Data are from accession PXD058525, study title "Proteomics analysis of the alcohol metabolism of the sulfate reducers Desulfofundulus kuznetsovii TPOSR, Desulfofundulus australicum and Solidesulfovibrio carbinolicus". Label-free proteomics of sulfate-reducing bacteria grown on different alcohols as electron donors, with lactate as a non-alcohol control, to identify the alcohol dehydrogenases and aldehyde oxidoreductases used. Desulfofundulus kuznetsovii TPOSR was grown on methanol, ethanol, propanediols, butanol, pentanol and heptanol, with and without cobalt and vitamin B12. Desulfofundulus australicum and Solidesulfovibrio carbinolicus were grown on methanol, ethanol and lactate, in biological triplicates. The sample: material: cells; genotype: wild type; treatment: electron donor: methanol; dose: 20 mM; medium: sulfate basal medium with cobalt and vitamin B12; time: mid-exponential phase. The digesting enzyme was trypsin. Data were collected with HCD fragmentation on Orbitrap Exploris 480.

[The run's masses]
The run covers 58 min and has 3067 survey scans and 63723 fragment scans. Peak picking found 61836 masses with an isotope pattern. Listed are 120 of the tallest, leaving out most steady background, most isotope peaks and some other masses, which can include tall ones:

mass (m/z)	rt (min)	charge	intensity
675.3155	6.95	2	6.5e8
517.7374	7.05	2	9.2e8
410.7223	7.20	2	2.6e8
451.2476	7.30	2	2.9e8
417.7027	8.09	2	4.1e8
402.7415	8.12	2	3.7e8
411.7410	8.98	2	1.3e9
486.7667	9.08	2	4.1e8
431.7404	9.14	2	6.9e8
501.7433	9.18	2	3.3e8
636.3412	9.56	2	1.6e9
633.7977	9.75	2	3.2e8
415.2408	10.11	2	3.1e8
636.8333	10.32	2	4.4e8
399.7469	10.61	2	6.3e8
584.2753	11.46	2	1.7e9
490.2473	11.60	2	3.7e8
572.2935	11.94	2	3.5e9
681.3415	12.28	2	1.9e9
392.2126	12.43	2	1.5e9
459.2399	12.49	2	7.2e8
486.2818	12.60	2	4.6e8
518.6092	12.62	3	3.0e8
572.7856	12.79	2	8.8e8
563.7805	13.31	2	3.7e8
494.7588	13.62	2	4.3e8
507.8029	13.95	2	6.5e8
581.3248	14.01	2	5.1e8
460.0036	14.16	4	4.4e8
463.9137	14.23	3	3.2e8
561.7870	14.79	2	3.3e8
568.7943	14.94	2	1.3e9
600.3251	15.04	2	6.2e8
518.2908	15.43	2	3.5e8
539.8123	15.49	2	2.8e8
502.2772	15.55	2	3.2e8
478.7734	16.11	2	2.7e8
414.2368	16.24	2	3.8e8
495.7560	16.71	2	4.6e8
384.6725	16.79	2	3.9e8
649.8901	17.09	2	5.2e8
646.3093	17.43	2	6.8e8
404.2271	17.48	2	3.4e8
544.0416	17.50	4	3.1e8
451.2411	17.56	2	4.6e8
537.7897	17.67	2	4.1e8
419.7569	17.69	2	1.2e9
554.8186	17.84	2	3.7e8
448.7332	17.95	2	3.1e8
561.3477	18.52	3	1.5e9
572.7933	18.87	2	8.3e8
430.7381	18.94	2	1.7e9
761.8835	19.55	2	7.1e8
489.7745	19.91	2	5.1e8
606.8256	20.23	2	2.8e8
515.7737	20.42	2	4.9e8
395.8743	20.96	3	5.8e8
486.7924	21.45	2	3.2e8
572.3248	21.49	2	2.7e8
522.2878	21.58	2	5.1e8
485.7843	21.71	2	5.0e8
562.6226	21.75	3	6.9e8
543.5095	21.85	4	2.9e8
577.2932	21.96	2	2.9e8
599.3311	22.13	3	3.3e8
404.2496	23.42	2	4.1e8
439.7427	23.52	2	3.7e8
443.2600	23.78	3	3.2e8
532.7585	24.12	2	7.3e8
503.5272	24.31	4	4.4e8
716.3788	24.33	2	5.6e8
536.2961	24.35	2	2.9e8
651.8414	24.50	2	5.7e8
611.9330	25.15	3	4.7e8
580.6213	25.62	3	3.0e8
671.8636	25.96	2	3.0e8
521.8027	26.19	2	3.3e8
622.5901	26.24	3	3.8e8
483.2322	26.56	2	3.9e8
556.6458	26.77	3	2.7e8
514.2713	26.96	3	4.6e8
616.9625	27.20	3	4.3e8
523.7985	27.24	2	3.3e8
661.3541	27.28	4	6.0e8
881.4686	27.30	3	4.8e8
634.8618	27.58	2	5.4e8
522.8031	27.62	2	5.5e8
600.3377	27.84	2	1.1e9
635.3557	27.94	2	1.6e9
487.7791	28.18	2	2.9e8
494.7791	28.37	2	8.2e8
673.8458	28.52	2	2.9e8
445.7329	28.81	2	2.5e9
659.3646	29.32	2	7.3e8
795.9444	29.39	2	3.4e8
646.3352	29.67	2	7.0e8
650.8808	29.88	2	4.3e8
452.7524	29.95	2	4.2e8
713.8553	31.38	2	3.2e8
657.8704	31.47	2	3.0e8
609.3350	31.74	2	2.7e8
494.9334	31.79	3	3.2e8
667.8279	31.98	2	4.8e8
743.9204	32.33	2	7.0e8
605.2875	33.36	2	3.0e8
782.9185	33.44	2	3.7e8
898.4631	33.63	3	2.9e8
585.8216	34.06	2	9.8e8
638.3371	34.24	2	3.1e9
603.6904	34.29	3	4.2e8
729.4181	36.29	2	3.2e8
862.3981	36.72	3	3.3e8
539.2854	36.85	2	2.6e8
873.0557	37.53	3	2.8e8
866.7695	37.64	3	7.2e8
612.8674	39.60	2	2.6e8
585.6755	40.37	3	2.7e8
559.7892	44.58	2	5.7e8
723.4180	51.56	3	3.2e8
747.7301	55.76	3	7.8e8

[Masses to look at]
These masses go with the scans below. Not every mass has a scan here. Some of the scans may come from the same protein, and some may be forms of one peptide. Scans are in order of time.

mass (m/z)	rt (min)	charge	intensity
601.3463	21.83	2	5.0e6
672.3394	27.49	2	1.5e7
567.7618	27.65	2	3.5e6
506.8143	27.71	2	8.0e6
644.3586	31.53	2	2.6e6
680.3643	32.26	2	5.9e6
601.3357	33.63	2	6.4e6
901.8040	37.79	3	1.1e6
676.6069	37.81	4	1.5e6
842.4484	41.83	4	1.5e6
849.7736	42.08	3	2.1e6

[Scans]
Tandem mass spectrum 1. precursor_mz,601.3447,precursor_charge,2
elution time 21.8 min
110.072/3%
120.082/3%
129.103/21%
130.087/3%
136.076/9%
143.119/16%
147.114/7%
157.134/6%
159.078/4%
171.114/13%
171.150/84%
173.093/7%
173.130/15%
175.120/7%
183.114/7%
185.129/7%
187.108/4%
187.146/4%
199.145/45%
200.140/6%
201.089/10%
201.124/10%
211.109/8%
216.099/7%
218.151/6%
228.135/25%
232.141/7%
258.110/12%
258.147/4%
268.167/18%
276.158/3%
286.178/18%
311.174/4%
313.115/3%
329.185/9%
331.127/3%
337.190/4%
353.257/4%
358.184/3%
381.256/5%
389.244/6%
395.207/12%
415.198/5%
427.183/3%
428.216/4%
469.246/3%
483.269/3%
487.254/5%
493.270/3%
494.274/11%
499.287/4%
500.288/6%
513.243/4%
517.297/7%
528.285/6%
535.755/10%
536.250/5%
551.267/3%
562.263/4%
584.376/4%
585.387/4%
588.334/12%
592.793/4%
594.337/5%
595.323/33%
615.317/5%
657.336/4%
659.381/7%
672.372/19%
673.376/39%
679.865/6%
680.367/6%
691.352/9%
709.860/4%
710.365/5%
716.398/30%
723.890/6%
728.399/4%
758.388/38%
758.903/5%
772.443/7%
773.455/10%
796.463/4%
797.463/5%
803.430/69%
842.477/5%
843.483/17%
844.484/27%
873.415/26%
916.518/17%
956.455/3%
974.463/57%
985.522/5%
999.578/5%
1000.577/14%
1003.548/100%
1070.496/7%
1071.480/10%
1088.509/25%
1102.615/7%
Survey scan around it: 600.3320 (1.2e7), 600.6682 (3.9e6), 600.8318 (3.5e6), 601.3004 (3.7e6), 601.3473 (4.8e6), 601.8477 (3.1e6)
Candidate sequences: {"VVSLSGAAQIEK": "almost certain, 99%"}
Fragment annotation: y1 = 147.114 | y2 = 276.158 | y3 = 389.244 | y4 = 517.297 | y5 = 588.334 | y6 = 659.381 | y7 = 716.398 | y8 = 803.430 | y9 = 916.518 | y10 = 1003.548 | y11 = 1102.615 | b2 = 199.145 | b3 = 286.178 | y1-H2O = 129.103 | y1-NH3 = 130.087 | y2-H2O = 258.147 | y4-H2O = 499.287 | y10-H2O 2+ = 493.270 | b3-H2O = 268.167 | b4-H2O = 381.256 | a2 = 171.150 | int. SGA = 216.099
Probable second peptide in the scan: INTDYTVYGR, charge 2, m/z 601.30; its peaks: y1 = 175.120 | b2 = 228.135 | y2 = 232.141 | b3 = 329.185 | y3 = 395.207 | y4 = 494.274 | y5 = 595.323 | y6 = 758.388 | y7 = 873.415 | y8 = 974.463 | y9 = 1088.509

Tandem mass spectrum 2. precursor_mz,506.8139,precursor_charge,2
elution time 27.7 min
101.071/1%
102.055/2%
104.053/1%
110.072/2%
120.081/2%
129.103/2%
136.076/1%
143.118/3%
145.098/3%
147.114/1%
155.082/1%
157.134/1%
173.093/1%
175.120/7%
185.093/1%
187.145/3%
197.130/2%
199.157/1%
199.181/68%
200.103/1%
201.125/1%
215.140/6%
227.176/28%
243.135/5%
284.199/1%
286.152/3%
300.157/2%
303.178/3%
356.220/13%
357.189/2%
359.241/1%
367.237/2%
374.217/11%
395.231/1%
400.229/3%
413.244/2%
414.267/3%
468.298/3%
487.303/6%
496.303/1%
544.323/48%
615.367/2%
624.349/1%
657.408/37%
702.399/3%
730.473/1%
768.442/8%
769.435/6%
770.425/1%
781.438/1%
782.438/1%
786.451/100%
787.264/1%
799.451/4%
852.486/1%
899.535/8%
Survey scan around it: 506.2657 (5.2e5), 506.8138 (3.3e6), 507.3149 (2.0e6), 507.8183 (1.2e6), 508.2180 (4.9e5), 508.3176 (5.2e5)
Candidate sequences: {"LIELGLAQR": "almost certain, 99%"}
Fragment annotation: y1 = 175.120 | y2 = 303.178 | y3 = 374.217 | y4 = 487.303 | y5 = 544.323 | y6 = 657.408 | y7 = 786.451 | y8 = 899.535 | b2 = 227.176 | b3 = 356.220 | y2-NH3 = 286.152 | y3-NH3 = 357.189 | y7-H2O = 768.442 | a2 = 199.181 | int. AQ = 200.103 | int. IE-CO = 215.140 | int. IE = 243.135 | int. LGL = 284.199 | int. ELG = 300.157 | int. IELG = 413.244 | immonium Q = 101.071 | immonium E = 102.055

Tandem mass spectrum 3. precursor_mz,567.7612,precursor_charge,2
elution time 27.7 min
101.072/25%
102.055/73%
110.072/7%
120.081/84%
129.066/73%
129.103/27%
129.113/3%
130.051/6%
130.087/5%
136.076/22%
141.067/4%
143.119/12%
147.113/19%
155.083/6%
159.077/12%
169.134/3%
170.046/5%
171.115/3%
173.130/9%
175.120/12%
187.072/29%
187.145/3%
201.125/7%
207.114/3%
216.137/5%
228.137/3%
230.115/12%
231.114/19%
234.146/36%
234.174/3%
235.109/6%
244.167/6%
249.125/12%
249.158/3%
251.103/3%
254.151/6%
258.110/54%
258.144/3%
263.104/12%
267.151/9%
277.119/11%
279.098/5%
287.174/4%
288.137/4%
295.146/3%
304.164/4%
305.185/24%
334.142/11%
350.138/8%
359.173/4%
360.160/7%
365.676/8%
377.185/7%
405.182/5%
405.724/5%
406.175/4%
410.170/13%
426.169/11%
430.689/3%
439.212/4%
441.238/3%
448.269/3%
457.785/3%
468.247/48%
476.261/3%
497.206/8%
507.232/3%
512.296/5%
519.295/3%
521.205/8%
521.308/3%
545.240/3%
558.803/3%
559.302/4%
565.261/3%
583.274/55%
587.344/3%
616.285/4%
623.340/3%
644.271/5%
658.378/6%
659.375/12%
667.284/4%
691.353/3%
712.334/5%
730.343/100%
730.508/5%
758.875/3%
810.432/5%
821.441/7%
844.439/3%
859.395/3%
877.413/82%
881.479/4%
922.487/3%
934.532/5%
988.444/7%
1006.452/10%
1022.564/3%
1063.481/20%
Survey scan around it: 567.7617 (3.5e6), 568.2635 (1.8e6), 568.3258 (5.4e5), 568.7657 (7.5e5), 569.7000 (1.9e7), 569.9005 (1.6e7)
Candidate sequences: {"AGEFFDYASK": "almost certain, 99%"}
Fragment annotation: y1 = 147.113 | y2 = 234.146 | y3 = 305.185 | y4 = 468.247 | y5 = 583.274 | y6 = 730.343 | y6 2+ = 365.676 | y7 = 877.413 | y7 2+ = 439.212 | y8 = 1006.452 | y9 = 1063.481 | b2 = 129.066 | b3 = 258.110 | b4 = 405.182 | b6 = 667.284 | y1-H2O = 129.103 | y1-NH3 = 130.087 | y2-H2O = 216.137 | y3-H2O = 287.174 | y5-H2O = 565.261 | y6-H2O = 712.334 | y7-H2O = 859.395 | y8-H2O = 988.444 | a2 = 101.072 | a3 = 230.115 | a4 = 377.185 | int. AS-H2O = 141.067 | int. AS = 159.077 | int. GE = 187.072 | int. YA-CO = 207.114 | int. YA = 235.109 | int. EF-CO = 249.125 | int. DY-CO = 251.103 | int. FD = 263.104 | int. FF-CO = 267.151 | int. EF = 277.119 | int. DY = 279.098 | int. FF = 295.146 | int. GEF = 334.142 | int. DYA = 350.138 | int. FFD = 410.170 | int. FDY = 426.169 | int. FDYA = 497.206 | immonium E = 102.055 | immonium F = 120.081 | immonium Y = 136.076
Probable second peptide in the scan: ISLYAETLPK, charge 2, m/z 567.83; its peaks: b2 = 201.125 | y2 = 244.167 | y5 = 587.344 | y6 = 658.378 | y7 = 821.441 | y8 = 934.532

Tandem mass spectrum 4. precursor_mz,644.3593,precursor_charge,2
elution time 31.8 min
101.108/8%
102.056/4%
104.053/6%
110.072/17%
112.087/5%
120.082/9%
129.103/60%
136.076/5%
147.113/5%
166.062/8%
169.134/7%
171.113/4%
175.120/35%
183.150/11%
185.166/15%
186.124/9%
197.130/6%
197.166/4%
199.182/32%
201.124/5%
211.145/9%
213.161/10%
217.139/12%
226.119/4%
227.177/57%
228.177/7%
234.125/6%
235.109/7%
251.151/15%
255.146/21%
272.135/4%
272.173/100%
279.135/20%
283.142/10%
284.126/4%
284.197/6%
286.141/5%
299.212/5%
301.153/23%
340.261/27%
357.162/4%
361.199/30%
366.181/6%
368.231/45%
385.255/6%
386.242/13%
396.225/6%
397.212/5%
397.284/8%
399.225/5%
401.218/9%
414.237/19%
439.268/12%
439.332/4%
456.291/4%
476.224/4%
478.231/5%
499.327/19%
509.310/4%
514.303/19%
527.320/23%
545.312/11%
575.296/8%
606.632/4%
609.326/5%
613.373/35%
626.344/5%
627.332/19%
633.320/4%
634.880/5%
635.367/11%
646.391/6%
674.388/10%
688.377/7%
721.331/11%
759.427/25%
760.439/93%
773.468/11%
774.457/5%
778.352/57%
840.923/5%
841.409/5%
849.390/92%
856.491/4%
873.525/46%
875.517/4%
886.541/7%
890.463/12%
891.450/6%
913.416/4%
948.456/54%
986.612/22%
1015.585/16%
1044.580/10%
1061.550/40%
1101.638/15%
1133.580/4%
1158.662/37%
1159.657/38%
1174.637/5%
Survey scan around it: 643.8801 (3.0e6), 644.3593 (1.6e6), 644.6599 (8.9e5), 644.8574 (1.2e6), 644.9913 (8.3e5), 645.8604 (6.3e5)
Candidate sequences: {"ILLVAGGWSSER": "almost certain, 99%"}
Fragment annotation: y1 = 175.120 | y4 = 478.231 | y6 = 721.331 | y7 = 778.352 | y8 = 849.390 | y9 = 948.456 | y10 = 1061.550 | y11 = 1174.637 | b2 = 227.177 | b3 = 340.261 | b4 = 439.332 | a2 = 199.182 | int. LVA = 284.197 | int. LLVA = 397.284 | immonium E = 102.056 | immonium R-NH3 = 112.087
Probable second peptide in the scan: KGDLLFVIEPR, charge 2, m/z 643.88; its peaks: b2 = 186.124 | y2 = 272.173 | b3 = 301.153 | y3 = 401.218 | b4 = 414.237 | y4 = 514.303 | b5 = 527.320 | y5 = 613.373 | b6 = 674.388 | y6 = 760.439 | y7 = 873.525 | b8 = 886.541 | y8 = 986.612 | b9 = 1015.585 | y9 = 1101.638 | y10 = 1158.662

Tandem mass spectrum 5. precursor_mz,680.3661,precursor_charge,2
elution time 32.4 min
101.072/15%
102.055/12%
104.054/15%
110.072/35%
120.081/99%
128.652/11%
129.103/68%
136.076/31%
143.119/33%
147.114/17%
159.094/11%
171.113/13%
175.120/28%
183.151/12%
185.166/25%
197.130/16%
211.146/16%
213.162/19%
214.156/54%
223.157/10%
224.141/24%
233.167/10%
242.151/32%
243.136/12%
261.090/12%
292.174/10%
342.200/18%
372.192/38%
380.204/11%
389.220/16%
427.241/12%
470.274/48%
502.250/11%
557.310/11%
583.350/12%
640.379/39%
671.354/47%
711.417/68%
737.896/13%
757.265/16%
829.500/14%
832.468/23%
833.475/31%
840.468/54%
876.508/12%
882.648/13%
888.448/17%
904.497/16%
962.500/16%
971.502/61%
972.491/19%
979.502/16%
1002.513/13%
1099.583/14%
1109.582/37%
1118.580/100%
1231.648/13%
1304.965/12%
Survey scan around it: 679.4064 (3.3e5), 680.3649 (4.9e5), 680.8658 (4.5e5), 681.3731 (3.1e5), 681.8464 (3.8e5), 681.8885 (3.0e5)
Candidate sequences: {"QLFMEAGLPTPR": "almost certain, 99%"}
Fragment annotation: y1 = 175.120 | y4 = 470.274 | y5 = 583.350 | y6 = 640.379 | y7 = 711.417 | y8 = 840.468 | y9 = 971.502 | y10 = 1118.580 | y11 = 1231.648 | b2 = 242.151 | b3 = 389.220 | b2-H2O = 224.141 | b3-NH3 = 372.192 | b4-H2O = 502.250 | a1 = 101.072 | a2 = 214.156 | parent-H2O 2+ = 671.354 | int. GL-CO = 143.119 | int. GL = 171.113 | int. LP-CO = 183.151 | int. LP = 211.146 | int. ME = 261.090 | immonium E = 102.055 | immonium M = 104.054 | immonium F = 120.081

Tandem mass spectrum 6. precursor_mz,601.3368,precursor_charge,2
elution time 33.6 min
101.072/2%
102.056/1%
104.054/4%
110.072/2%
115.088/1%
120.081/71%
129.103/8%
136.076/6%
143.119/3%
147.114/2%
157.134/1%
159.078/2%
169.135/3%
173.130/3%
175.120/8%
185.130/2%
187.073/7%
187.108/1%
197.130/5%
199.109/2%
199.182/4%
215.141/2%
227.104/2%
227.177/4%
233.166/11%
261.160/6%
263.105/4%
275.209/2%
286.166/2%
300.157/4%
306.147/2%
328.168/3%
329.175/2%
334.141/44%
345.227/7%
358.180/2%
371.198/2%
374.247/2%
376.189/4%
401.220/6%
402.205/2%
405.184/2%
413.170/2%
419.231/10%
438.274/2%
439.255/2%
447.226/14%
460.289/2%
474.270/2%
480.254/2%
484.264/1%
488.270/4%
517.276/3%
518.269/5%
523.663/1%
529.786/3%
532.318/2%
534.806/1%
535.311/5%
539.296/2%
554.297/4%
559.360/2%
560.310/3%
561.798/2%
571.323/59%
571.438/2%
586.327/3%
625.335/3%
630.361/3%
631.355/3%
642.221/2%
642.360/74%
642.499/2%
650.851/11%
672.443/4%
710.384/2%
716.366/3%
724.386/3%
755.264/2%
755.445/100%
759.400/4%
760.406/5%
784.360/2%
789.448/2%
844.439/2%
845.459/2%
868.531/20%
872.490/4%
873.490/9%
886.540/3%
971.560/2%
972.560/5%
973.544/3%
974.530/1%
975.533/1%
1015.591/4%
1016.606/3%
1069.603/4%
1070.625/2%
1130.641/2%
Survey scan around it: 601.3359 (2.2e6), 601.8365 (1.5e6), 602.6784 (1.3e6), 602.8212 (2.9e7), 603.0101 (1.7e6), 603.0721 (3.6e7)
Candidate sequences: {"ADFILAPEGLR": "almost certain, 99%"}
Fragment annotation: y1 = 175.120 | y3 = 345.227 | y4 = 474.270 | y5 = 571.323 | y5 2+ = 286.166 | y6 = 642.360 | y7 = 755.445 | y8 = 868.531 | y9 = 1015.591 | b2 = 187.073 | b3 = 334.141 | b4 = 447.226 | b5 = 560.310 | y5-NH3 = 554.297 | y6-NH3 = 625.335 | b7-H2O = 710.384 | a2 = 159.078 | a3 = 306.147 | a4 = 419.231 | a5 = 532.318 | int. LA-CO = 157.134 | int. LA = 185.130 | int. PE-CO = 199.109 | int. IL-CO = 199.182 | int. PE = 227.104 | int. IL = 227.177 | int. FI-CO = 233.166 | int. FI = 261.160 | int. DF = 263.105 | int. EGL = 300.157 | int. FIL = 374.247 | int. DFI = 376.189 | immonium E = 102.056 | immonium F = 120.081
Probable second peptide in the scan: ESVDVLVTALR, charge 2, m/z 601.35; its peaks: y4 = 460.289 | y5 = 559.360 | y6 = 672.443 | y8 = 886.540

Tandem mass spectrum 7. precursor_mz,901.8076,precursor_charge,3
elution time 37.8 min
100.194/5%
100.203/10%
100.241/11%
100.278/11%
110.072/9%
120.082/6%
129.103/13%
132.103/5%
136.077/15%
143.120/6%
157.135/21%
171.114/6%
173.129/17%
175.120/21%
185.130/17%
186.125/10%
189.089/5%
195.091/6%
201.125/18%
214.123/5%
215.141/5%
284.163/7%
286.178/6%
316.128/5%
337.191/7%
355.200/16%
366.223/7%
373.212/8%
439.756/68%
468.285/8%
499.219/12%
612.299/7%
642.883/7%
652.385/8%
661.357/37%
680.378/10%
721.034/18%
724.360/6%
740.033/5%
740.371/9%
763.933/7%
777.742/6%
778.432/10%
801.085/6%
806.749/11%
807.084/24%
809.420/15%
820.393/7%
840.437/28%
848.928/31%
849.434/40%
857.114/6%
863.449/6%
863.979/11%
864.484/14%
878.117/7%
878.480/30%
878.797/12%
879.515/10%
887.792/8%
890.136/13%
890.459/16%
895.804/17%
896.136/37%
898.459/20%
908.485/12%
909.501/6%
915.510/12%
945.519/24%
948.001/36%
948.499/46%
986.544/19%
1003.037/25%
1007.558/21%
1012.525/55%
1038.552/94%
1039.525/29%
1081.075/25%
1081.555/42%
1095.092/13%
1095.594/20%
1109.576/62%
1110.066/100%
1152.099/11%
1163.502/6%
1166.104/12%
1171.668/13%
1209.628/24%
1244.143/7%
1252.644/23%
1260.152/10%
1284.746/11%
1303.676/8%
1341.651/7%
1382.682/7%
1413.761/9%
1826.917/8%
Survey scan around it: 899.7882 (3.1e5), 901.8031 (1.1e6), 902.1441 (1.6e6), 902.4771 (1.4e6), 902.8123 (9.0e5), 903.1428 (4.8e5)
Candidate sequences: {"ALTSLGHEVVPYDLSQDFPGFVRR": "almost certain, 99%"}
Fragment annotation: y1 = 175.120 | y6 2+ = 366.223 | y7 2+ = 439.756 | y11 2+ = 661.357 | y14 2+ = 848.928 | y15 2+ = 898.459 | y16 2+ = 948.001 | y17 2+ = 1012.525 | y19 2+ = 1109.576 | y20 2+ = 1166.104 | y21 2+ = 1209.628 | y21 3+ = 806.749 | y22 2+ = 1260.152 | y22 3+ = 840.437 | b2 = 185.130 | b3 = 286.178 | b4 = 373.212 | b7 = 680.378 | b8 = 809.420 | b9 = 908.485 | b10 = 1007.558 | b13 = 1382.682 | y11-H2O = 1303.676 | b4-H2O = 355.200 | b5-H2O = 468.285 | a2 = 157.135 | a7 = 652.385 | parent-H2O 3+ = 895.804 | parent-NH3 3+ = 896.136 | immonium H = 110.072 | immonium F = 120.082 | immonium Y = 136.077 | y21 3+ iso1 = 807.084 | y14 2+ iso1 = 849.434 | y16 2+ iso1 = 948.499
Probable second peptide in the scan: VTSNNIADYAELELGKAHYVVLER, charge 3, m/z 902.14; its peaks: b2 = 201.125 | y7 = 915.510 | y8 = 986.544 | y10 = 1171.668 | y11 = 1284.746

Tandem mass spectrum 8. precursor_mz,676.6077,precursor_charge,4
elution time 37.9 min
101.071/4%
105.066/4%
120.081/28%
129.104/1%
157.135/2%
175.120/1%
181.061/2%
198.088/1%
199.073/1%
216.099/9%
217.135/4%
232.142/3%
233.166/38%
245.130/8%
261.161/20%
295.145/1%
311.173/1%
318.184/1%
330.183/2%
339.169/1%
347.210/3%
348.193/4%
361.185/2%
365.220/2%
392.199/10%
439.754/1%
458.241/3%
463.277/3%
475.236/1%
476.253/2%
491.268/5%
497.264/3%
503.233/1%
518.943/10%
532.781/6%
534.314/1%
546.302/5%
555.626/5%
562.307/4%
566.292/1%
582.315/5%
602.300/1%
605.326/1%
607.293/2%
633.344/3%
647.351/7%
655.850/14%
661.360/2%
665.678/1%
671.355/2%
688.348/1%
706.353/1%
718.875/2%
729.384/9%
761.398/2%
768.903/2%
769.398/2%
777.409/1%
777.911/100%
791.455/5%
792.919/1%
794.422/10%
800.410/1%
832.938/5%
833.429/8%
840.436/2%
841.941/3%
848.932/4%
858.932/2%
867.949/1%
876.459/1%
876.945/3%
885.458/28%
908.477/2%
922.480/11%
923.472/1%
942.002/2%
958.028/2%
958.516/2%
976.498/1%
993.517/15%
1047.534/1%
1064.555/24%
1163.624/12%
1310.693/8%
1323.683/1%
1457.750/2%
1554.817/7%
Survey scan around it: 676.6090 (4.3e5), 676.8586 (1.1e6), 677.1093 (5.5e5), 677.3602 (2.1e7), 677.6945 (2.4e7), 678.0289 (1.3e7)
Same neutral mass as scan 7, in a different charge state and at about the same time. The peaks in common include that scan's b9, y1, y7 2+, y11 2+, y14 2+ and y22 3+.
Candidate sequences: {"ALTSLGHEVVPYDLSQDFPGFVRR": "highly likely, 90%"}
Fragment annotation: y1 = 175.120 | y7 2+ = 439.754 | y8 = 993.517 | y8 2+ = 497.264 | y11 2+ = 661.360 | y12 2+ = 718.875 | y13 2+ = 800.410 | y14 2+ = 848.932 | y14 3+ = 566.292 | y22 3+ = 840.436 | b9 = 908.477 | y8-NH3 = 976.498 | a2 = 157.135 | immonium Q = 101.071 | immonium F = 120.081
Probable second peptide in the scan: FLSQPFFVAAQFTGKEGR, charge 3, m/z 677.36; its peaks: y2 = 232.142 | b2 = 261.161 | b3 = 348.193 | y3 = 361.185 | b4 = 476.253 | y5 = 546.302 | y6 = 647.351 | y7 = 794.422 | y8 = 922.480 | y10 = 1064.555 | y11 = 1163.624 | y12 = 1310.693 | y14 = 1554.817

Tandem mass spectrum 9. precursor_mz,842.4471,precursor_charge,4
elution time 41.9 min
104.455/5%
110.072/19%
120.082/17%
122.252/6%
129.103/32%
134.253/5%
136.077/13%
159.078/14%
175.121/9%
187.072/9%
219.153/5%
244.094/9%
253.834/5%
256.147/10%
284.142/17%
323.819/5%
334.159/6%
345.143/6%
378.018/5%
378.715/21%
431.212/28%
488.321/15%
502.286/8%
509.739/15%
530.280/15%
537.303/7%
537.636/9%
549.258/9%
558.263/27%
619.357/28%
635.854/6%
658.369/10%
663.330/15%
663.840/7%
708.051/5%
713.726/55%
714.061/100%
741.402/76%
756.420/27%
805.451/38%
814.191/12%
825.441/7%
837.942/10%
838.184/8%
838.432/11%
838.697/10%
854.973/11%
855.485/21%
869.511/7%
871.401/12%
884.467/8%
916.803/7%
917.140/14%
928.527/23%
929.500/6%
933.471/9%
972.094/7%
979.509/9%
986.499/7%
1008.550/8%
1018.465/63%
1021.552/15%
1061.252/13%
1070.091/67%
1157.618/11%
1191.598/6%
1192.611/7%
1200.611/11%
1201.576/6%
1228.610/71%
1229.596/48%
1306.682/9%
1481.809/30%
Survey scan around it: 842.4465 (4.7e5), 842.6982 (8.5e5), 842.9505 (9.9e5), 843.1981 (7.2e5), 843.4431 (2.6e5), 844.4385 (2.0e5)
Candidate sequences: {"DAGTSARPDFPLPWFVKPNLGGSSIHMTLVR": "almost certain, 99%"}
Fragment annotation: y1 = 175.121 | y4 = 488.321 | y5 = 619.357 | y6 = 756.420 | y6 2+ = 378.715 | y7 = 869.511 | y11 = 1157.618 | y12 2+ = 635.854 | y14 = 1481.809 | y14 2+ = 741.402 | y15 2+ = 805.451 | y15 3+ = 537.303 | y16 2+ = 854.973 | y17 2+ = 928.527 | y18 2+ = 1021.552 | y19 2+ = 1070.091 | y19 3+ = 713.726 | b2 = 187.072 | b3 = 244.094 | b4 = 345.143 | b9 = 871.401 | b10 = 1018.465 | b10 2+ = 509.739 | b11 2+ = 558.263 | b12 = 1228.610 | b13 2+ = 663.330 | b26 3+ = 916.803 | b11-H2O 2+ = 549.258 | a2 = 159.078 | a12 = 1200.611 | parent-H2O 4+ = 837.942 | parent-NH3 4+ = 838.184 | int. PW-CO = 256.147 | int. PW = 284.142 | int. WF = 334.159 | int. PWF = 431.212 | int. PWFV = 530.280 | immonium H = 110.072 | immonium F = 120.082 | y15 3+ iso1 = 537.636 | y19 3+ iso1 = 714.061 | parent-NH3 4+ iso1 = 838.432 | b26 3+ iso1 = 917.140

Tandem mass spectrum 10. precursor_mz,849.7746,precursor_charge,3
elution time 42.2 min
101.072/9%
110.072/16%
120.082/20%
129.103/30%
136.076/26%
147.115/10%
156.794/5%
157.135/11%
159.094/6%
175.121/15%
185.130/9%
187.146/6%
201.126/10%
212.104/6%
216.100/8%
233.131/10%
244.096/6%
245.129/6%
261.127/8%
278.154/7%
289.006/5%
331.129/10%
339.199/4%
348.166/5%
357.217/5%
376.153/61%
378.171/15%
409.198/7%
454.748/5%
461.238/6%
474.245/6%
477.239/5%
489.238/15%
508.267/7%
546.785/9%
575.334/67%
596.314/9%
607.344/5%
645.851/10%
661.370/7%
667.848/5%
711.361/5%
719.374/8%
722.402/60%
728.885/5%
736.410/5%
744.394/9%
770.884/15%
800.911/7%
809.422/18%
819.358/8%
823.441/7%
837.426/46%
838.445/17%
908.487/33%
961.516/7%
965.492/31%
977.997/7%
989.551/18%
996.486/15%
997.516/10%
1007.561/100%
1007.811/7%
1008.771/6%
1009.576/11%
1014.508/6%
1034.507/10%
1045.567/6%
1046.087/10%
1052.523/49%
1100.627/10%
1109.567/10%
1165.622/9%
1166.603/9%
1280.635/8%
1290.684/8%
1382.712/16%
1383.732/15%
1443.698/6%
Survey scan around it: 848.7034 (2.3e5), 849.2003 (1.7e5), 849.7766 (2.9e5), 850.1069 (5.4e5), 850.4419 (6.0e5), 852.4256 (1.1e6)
Compared with scan 7, this peptide measures about 156.10 Da lighter. Shared peaks include that scan's b2, b8, b9, b10, b13 and y1. Shifted by that mass, divided by the ion's charge: scan 7's y14 2+ to 770.884 (y13 2+ here).
Candidate sequences: {"ALTSLGHEVVPYDLSQDFPGFVR": "almost certain, 99%"}
Fragment annotation: y1 = 175.121 | y5 = 575.334 | y6 = 722.402 | y7 = 837.426 | y8 = 965.492 | y9 = 1052.523 | y10 = 1165.622 | y11 = 1280.635 | y12 = 1443.698 | y13 2+ = 770.884 | b2 = 185.130 | b8 = 809.422 | b9 = 908.487 | b9 2+ = 454.748 | b10 = 1007.561 | b13 = 1382.712 | y8-H2O 2+ = 474.245 | y9-H2O = 1034.507 | b10-H2O = 989.551 | b18-H2O 2+ = 977.997 | a2 = 157.135 | int. SL = 201.126 | int. SQ = 216.100 | int. PY-CO = 233.131 | int. QD = 244.096 | int. FP = 245.129 | int. PY = 261.127 | int. SQD = 331.129 | int. PYD = 376.153 | int. PYDL = 489.238 | immonium Q = 101.072 | immonium H = 110.072 | immonium F = 120.082 | immonium Y = 136.076

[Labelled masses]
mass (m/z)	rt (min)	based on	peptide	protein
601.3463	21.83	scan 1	VVSLSGAAQIEK	ddl
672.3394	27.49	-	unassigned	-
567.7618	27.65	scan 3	AGEFFDYASK	ddl
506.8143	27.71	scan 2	LIELGLAQR	ddl
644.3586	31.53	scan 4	ILLVAGGWSSER	ddl
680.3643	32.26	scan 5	QLFMEAGLPTPR	ddl
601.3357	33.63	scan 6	ADFILAPEGLR	ddl
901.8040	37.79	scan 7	ALTSLGHEVVPYDLSQDFPGFVRR	ddl
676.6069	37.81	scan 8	ALTSLGHEVVPYDLSQDFPGFVRR	ddl
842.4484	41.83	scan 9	DAGTSARPDFPLPWFVKPNLGGSSIHMTLVR	ddl
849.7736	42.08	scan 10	ALTSLGHEVVPYDLSQDFPGFVR	ddl

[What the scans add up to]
- Scans 1, 2, 3, 4, 5, 6, 7, 8, 9 and 10: 9 peptides of D-alanine--D-alanine ligase (ddl, A0A4P6HLC5, Solidesulfovibrio carbinolicus). These scans cover residues 3-50, 101-112, 119-149, 198-207, 248-258 and 292-300 of its 304 residues.